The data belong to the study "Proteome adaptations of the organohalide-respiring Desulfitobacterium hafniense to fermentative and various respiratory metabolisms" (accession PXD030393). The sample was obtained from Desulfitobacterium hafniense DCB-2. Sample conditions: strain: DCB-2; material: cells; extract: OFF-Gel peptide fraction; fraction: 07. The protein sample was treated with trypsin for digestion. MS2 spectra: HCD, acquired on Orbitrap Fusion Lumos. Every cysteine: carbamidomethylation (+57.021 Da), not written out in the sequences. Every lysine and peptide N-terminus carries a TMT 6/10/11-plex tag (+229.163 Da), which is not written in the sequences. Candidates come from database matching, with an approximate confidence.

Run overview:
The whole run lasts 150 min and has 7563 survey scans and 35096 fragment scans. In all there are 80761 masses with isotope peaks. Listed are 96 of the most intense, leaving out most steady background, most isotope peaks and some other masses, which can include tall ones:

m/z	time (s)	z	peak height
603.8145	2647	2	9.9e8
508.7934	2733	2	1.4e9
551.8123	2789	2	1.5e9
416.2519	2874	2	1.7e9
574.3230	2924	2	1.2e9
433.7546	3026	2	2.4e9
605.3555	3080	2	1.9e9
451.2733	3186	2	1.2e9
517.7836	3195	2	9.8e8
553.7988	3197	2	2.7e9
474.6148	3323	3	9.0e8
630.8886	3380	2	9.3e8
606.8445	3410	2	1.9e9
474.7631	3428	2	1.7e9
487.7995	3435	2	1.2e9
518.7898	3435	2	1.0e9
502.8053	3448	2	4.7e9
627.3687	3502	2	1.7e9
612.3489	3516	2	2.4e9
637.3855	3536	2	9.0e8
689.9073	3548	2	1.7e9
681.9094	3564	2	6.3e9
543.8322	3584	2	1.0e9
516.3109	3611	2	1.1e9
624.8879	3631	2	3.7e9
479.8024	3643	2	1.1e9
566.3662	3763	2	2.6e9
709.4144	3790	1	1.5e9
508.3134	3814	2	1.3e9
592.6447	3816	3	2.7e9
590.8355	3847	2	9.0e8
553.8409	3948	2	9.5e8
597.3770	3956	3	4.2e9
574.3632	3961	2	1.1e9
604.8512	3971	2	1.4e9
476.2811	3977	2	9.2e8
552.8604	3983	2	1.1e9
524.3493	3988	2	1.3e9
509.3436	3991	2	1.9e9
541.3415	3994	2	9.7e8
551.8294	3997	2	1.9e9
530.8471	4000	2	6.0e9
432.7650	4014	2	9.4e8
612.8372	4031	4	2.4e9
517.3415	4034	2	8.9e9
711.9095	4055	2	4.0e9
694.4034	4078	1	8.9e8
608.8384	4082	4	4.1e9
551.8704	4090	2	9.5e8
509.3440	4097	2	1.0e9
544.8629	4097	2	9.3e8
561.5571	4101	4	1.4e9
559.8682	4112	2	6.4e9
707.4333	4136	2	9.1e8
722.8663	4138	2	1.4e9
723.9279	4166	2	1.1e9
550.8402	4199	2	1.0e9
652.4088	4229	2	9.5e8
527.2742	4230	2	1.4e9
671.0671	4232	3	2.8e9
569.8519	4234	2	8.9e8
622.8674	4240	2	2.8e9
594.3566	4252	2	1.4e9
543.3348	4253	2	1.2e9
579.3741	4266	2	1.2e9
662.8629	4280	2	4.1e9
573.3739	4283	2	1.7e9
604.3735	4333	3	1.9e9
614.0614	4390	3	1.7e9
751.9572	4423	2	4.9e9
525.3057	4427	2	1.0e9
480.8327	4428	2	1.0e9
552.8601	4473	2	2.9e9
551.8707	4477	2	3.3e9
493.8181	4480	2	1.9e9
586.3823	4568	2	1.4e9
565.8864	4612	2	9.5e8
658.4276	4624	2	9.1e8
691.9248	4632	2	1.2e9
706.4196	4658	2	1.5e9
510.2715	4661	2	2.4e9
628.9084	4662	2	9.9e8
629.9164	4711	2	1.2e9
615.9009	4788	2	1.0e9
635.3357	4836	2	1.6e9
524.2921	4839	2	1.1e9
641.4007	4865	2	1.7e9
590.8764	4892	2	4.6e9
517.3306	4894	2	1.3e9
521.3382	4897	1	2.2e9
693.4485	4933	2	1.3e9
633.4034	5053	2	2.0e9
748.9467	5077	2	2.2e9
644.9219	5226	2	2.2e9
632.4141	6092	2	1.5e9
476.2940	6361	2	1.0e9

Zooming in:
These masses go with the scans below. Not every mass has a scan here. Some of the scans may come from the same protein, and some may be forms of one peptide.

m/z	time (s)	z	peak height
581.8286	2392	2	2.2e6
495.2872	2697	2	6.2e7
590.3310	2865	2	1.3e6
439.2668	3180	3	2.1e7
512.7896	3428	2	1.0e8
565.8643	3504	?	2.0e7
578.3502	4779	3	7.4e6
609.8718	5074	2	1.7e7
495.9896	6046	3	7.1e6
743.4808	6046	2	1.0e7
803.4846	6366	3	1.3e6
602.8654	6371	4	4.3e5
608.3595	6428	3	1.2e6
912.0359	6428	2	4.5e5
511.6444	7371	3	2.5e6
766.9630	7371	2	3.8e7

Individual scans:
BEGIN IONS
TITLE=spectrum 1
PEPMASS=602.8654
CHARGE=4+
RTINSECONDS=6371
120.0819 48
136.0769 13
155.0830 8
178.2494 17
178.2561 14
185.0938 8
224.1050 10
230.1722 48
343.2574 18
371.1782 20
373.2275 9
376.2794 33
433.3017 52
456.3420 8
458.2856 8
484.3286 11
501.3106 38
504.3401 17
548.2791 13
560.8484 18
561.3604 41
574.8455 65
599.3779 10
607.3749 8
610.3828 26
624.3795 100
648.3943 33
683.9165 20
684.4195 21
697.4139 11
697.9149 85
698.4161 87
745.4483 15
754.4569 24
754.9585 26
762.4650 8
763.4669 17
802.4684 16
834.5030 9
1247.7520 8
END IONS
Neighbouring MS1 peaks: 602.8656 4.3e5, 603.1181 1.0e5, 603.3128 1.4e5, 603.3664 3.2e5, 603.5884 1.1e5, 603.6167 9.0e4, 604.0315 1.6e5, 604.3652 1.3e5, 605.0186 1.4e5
Peptide: IDKGEFVFLVGPSGAGK (prob. 0.99)
Peak annotations: 376.28: y1, 433.30: y2, 504.34: y3, 561.36: y4, 648.39: y5, 745.45: y6, 373.23: y6++, 802.47: y7, 343.26: b1, 458.29: b2, 501.31: b5++, 574.85: b6++, 1247.75: b7, 624.38: b7++, 697.91: b8++, 754.46: b9++, 155.08: internal GP, 185.09: internal PS, 120.08: imm. F, 230.17: cleaved tag, 698.42: b8++ M+1, 754.96: b9++ M+1

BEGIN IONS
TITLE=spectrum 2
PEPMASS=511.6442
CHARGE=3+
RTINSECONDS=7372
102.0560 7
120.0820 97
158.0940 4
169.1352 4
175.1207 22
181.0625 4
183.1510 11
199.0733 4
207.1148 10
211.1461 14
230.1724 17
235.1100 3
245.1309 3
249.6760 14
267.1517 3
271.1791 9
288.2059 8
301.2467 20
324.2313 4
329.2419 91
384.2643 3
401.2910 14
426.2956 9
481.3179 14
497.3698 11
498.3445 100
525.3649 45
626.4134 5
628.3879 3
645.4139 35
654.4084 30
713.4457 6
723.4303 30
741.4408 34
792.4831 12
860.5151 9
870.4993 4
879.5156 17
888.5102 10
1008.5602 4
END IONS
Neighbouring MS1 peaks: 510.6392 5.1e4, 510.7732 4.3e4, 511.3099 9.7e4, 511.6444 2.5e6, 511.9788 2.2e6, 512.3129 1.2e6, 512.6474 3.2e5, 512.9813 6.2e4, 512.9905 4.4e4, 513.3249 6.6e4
Peptide: VPVESFFPLLR (prob. 0.99)
Peak annotations: 175.12: y1, 288.21: y2, 401.29: y3, 498.34: y4, 249.68: y4++, 645.41: y5, 792.48: y6, 879.52: y7, 1008.56: y8, 329.24: b1, 426.30: b2, 525.36: b3, 654.41: b4, 741.44: b5, 888.51: b6, 158.09: y1-NH3, 271.18: y2-NH3, 384.26: y3-NH3, 481.32: y4-NH3, 628.39: y5-NH3, 723.43: b5-H2O, 870.50: b6-H2O, 301.25: a1, 497.37: a3, 626.41: a4, 713.45: a5, 860.52: a6, 183.15: internal PL-CO, 207.11: internal SF-CO, 211.15: internal PL, 235.11: internal SF, 245.13: internal FP, 324.23: internal PLL, 102.06: imm. E, 120.08: imm. F, 230.17: cleaved tag

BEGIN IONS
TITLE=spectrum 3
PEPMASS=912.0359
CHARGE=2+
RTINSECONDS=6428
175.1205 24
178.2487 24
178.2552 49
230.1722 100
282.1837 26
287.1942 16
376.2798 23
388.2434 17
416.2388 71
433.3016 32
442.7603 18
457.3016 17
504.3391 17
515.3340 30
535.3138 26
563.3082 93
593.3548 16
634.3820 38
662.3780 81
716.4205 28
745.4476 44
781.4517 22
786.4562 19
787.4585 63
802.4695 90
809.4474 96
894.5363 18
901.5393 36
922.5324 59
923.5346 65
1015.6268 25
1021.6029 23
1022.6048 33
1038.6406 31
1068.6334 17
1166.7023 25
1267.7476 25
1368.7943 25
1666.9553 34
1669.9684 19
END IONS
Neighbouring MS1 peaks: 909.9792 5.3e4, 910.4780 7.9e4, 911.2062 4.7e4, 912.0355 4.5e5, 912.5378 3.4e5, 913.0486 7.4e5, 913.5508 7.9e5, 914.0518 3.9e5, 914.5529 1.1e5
Relative to scan 1, this peptide measures about 585.38 Da lighter. Shared peaks include that scan's y1, y2, y3, y6 and y7. Shifted by that mass: that scan's b7 to 662.38 (b4 here).
Peptide: GEFVFLVGPSGAGK (prob. 0.99)
Peak annotations: 376.28: y1, 433.30: y2, 504.34: y3, 745.45: y6, 802.47: y7, 901.54: y8, 287.19: b1, 416.24: b2, 563.31: b3, 662.38: b4, 809.45: b5, 922.53: b6, 1021.60: b7, 442.76: y8-NH3++, 388.24: a2, 535.31: a3, 634.38: a4, 781.45: a5, 894.54: a6, 230.17: cleaved tag, 923.53: b6 M+1

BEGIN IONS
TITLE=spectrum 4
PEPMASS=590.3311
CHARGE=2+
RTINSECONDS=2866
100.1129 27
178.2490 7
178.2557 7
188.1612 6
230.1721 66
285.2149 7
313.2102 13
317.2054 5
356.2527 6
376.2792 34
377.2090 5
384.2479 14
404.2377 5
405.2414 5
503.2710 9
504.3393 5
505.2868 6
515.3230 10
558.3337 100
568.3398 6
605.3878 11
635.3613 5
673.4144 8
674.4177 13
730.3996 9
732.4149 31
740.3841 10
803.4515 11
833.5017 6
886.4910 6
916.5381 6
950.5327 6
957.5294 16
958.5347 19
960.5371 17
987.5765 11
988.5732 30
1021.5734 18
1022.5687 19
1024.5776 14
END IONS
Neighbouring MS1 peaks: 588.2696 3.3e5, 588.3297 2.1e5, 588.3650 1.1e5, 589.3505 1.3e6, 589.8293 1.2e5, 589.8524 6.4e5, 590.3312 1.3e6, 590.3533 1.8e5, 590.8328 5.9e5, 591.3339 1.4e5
Peptide: M(ox)APGSDK (prob. 0.90)
Peak annotations: 376.28: y1, 635.36: y4, 732.41: y5, 803.45: y6, 377.21: b1, 384.25: b2-CH4SO, 740.38: b6-CH4SO, 558.33: precursor-CH4SO++, 230.17: cleaved tag

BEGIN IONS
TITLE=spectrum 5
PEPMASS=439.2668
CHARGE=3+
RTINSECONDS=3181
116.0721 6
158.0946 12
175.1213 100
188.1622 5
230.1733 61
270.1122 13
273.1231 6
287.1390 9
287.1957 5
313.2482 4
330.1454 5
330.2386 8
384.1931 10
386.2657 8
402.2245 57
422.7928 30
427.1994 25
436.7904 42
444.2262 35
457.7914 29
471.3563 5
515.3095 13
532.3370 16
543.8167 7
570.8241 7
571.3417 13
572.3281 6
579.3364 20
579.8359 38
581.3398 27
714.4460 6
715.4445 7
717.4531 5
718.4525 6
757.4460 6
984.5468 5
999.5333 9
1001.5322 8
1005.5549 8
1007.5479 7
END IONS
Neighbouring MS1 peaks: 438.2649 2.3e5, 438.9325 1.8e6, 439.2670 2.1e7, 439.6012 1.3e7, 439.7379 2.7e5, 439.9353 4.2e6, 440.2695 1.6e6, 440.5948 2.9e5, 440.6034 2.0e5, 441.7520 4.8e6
Peptide: GDLKPGDR (prob. 0.99)
Peak annotations: 175.12: y1, 444.23: y4, 457.79: y6++, 287.20: b1, 402.22: b2, 515.31: b3, 436.79: b4++, 571.34: b7++, 158.09: y1-NH3, 273.12: y2-NH3, 330.15: y3-NH3, 427.20: y4-NH3, 270.11: internal PGD, 471.36: internal LK, 230.17: cleaved tag

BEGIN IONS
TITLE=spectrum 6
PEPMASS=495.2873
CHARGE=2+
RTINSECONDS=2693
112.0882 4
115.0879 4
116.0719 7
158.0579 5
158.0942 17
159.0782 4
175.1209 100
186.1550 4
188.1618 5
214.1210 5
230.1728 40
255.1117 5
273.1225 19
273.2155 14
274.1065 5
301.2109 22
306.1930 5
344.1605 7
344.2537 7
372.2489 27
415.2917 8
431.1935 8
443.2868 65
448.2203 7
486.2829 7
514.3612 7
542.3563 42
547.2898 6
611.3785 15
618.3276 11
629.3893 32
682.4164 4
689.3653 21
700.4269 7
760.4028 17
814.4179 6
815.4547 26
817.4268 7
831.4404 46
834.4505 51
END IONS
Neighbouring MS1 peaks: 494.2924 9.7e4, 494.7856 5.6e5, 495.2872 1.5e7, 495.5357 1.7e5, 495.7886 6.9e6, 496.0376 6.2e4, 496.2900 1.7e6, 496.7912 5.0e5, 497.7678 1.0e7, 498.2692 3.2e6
Peptide: AAAVSADR (prob. 0.99)
Peak annotations: 175.12: y1, 448.22: y4, 547.29: y5, 618.33: y6, 689.37: y7, 301.21: b1, 372.25: b2, 443.29: b3, 542.36: b4, 629.39: b5, 700.43: b6, 815.45: b7, 158.09: y1-NH3, 273.12: y2-NH3, 344.16: y3-NH3, 431.19: y4-NH3, 611.38: b5-H2O, 682.42: b6-H2O, 273.22: a1, 344.25: a2, 415.29: a3, 514.36: a4, 486.28: precursor-H2O++, 159.08: internal SA, 274.11: internal SAD, 112.09: imm. R-NH3, 230.17: cleaved tag

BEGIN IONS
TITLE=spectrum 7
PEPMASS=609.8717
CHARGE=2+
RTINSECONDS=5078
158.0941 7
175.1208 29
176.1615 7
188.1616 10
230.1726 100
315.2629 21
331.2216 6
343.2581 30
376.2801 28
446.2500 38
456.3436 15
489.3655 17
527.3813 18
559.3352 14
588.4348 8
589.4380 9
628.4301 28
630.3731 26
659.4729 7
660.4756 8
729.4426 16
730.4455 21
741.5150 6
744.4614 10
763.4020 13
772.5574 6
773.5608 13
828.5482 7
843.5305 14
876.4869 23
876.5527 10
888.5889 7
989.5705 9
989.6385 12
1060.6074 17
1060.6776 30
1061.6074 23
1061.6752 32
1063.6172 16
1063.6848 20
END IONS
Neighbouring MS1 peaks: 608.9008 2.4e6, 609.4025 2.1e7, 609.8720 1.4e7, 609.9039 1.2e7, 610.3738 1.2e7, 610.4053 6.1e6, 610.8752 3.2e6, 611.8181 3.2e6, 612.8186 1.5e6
Peptide: LLATISSER (prob. 0.99)
Peak annotations: 175.12: y1, 763.40: y7, 876.49: y8, 343.26: b1, 456.34: b2, 527.38: b3, 628.43: b4, 741.52: b5, 828.55: b6, 158.09: y1-NH3, 315.26: a1, 230.17: cleaved tag

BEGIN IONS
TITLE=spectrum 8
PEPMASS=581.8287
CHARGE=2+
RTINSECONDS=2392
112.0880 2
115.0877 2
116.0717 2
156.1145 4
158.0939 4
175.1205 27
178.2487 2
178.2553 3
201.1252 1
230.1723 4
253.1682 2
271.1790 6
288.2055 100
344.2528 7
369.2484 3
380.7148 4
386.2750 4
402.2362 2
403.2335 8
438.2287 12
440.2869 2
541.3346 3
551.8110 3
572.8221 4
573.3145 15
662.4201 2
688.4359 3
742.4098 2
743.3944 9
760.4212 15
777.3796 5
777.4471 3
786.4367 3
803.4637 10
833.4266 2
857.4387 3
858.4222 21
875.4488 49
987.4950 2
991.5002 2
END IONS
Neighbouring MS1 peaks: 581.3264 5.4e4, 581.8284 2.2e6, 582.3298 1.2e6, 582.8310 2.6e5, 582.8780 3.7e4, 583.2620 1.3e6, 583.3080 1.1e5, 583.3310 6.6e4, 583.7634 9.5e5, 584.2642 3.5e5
Peptide: RATSDDLR (prob. 0.99)
Peak annotations: 175.12: y1, 288.21: y2, 403.23: y3, 777.38: y7, 386.28: b1, 760.42: b5, 380.71: b5++, 875.45: b6, 438.23: b6++, 158.09: y1-NH3, 271.18: y2-NH3, 440.29: b2-NH3, 541.33: b3-NH3, 742.41: b5-H2O, 743.39: b5-NH3, 857.44: b6-H2O, 858.42: b6-NH3, 572.82: precursor-H2O++, 573.31: precursor-NH3++, 112.09: imm. R-NH3, 230.17: cleaved tag

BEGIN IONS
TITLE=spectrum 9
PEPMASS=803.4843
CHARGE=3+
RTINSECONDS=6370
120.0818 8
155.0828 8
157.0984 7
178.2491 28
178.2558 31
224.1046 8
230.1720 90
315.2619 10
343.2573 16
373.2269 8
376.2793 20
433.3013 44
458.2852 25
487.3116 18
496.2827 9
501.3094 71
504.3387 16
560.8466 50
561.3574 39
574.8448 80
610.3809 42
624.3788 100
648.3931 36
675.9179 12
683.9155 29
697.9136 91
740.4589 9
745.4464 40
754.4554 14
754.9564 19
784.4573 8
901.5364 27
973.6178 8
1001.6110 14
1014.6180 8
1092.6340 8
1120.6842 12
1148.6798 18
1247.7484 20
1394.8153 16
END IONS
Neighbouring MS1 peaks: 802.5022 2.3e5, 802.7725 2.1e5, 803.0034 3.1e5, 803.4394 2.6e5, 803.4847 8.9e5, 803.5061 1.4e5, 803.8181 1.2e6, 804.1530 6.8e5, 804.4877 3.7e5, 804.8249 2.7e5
Same neutral mass as scan 1, in a different charge state and at about the same time. Recurring here: that scan's b9++, y1, y2, y3, y4, y5, y6 and y6++.
Peptide: IDKGEFVFLVGPSGAGK (prob. 0.99)
Peak annotations: 376.28: y1, 433.30: y2, 504.34: y3, 561.36: y4, 648.39: y5, 745.45: y6, 373.23: y6++, 901.54: y8, 1014.62: y9, 343.26: b1, 458.29: b2, 1001.61: b5, 501.31: b5++, 1148.68: b6, 574.84: b6++, 1247.75: b7, 624.38: b7++, 1394.82: b8, 697.91: b8++, 754.46: b9++, 487.31: y3-NH3, 784.46: y7-H2O, 315.26: a1, 973.62: a5, 1120.68: a6, 155.08: internal GP, 157.10: internal VG, 120.08: imm. F, 230.17: cleaved tag, 754.96: b9++ M+1

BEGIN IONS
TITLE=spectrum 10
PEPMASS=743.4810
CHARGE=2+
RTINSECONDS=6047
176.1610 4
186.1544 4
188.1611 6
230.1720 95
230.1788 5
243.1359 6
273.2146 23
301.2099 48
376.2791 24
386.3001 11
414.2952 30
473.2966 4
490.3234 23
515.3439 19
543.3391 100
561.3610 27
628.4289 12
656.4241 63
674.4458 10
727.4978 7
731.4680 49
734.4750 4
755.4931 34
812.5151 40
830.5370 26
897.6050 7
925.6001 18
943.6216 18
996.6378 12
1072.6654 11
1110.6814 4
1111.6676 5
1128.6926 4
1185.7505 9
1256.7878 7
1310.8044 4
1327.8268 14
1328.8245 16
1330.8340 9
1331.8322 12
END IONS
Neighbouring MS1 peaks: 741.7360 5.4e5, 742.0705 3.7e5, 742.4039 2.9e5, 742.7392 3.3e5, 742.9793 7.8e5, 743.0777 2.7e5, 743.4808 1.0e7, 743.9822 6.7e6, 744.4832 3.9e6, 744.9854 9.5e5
Peptide: ALELVGLANK (prob. 0.99)
Peak annotations: 376.28: y1, 490.32: y2, 561.36: y3, 674.45: y4, 731.47: y5, 830.54: y6, 943.62: y7, 1072.67: y8, 1185.75: y9, 301.21: b1, 414.30: b2, 543.34: b3, 656.42: b4, 755.49: b5, 812.52: b6, 925.60: b7, 996.64: b8, 1110.68: b9, 473.30: y2-NH3, 273.21: a1, 386.30: a2, 515.34: a3, 628.43: a4, 727.50: a5, 897.61: a7, 734.48: precursor-H2O++, 243.14: internal LE, 230.17: cleaved tag

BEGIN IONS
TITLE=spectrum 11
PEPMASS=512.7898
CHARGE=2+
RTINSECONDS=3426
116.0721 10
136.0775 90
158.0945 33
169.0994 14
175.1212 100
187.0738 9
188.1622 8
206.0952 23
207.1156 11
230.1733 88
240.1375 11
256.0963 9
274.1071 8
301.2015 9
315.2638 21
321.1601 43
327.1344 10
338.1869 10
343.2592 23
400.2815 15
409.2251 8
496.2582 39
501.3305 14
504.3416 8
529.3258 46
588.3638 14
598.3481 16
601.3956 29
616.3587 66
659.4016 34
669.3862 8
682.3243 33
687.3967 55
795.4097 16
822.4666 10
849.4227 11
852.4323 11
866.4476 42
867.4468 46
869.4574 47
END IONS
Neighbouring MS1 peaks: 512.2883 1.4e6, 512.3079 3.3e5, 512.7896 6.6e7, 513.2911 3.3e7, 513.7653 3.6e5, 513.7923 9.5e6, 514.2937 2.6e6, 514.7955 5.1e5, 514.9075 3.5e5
Peptide: LGESAYR (prob. 0.99)
Peak annotations: 175.12: y1, 338.19: y2, 409.23: y3, 496.26: y4, 682.32: y6, 343.26: b1, 400.28: b2, 529.33: b3, 616.36: b4, 687.40: b5, 158.09: y1-NH3, 321.16: y2-NH3, 598.35: b4-H2O, 669.39: b5-H2O, 315.26: a1, 501.33: a3, 588.36: a4, 659.40: a5, 187.07: internal GE, 256.10: internal GES-H2O, 274.11: internal GES, 136.08: imm. Y, 230.17: cleaved tag

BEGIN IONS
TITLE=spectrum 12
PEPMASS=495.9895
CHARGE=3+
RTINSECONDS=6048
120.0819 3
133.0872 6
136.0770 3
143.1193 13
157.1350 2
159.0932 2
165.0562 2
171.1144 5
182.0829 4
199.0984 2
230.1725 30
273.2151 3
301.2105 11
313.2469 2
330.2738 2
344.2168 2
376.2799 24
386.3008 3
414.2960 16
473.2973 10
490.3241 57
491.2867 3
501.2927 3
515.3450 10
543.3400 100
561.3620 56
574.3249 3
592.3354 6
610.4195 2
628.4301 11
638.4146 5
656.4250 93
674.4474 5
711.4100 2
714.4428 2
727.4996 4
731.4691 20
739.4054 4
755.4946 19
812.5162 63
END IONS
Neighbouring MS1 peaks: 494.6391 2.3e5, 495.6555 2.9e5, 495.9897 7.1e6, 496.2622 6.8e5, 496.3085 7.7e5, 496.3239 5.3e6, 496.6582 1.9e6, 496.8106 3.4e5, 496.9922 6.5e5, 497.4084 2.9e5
The same neutral mass as scan 10, at another charge and at about the same time. The peaks in common include that scan's b4, b5, b6, y1, y2, y3, y4 and y5.
Peptide: ALELVGLANK (prob. 0.99)
Peak annotations: 376.28: y1, 490.32: y2, 561.36: y3, 674.45: y4, 731.47: y5, 301.21: b1, 414.30: b2, 543.34: b3, 656.43: b4, 755.49: b5, 812.52: b6, 473.30: y2-NH3, 714.44: y5-NH3, 638.41: b4-H2O, 273.22: a1, 386.30: a2, 515.35: a3, 628.43: a4, 727.50: a5, 143.12: internal GL-CO, 171.11: internal GL, 230.17: cleaved tag

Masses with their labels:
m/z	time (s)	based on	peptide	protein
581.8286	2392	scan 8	RATSDDLR	GntR domain protein (B8FPJ1)
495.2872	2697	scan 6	AAAVSADR	4Fe-4S ferredoxin (B8G0P8)
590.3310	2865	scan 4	M(ox)APGSDK	4Fe-4S ferredoxin (B8G0P8)
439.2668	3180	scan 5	GDLKPGDR	GntR domain protein (B8FPJ1)
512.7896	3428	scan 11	LGESAYR	4Fe-4S ferredoxin (B8G0P8)
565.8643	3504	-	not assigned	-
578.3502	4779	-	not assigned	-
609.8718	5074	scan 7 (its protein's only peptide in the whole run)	LLATISSER	Uncharacterized protein (B8FRX7) (rests on one peptide)
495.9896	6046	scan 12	ALELVGLANK	ftsE
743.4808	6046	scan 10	ALELVGLANK	ftsE
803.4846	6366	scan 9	IDKGEFVFLVGPSGAGK	ftsE
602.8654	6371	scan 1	IDKGEFVFLVGPSGAGK	ftsE
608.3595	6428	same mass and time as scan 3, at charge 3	GEFVFLVGPSGAGK	ftsE
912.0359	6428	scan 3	GEFVFLVGPSGAGK	ftsE
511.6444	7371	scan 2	VPVESFFPLLR	4Fe-4S ferredoxin (B8G0P8)
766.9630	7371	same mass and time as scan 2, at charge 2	VPVESFFPLLR	4Fe-4S ferredoxin (B8G0P8)

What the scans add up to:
- Scans 1, 3, 9, 10 and 12: 3 peptides of Cell division ATP-binding protein FtsE (ftsE, B8FYY5). These scans cover residues 25-41 and 121-130 of its 228 residues.
- Scans 2, 4, 6 and 11: 4 peptides of 4Fe-4S ferredoxin (Dhaf_0249, B8G0P8). These scans cover residues 171-177 and 351-376 of its 537 residues.
- Scans 5 and 8: 2 peptides of GntR domain protein (Dhaf_3405, B8FPJ1). These scans cover residues 26-33 and 118-125 of its 239 residues.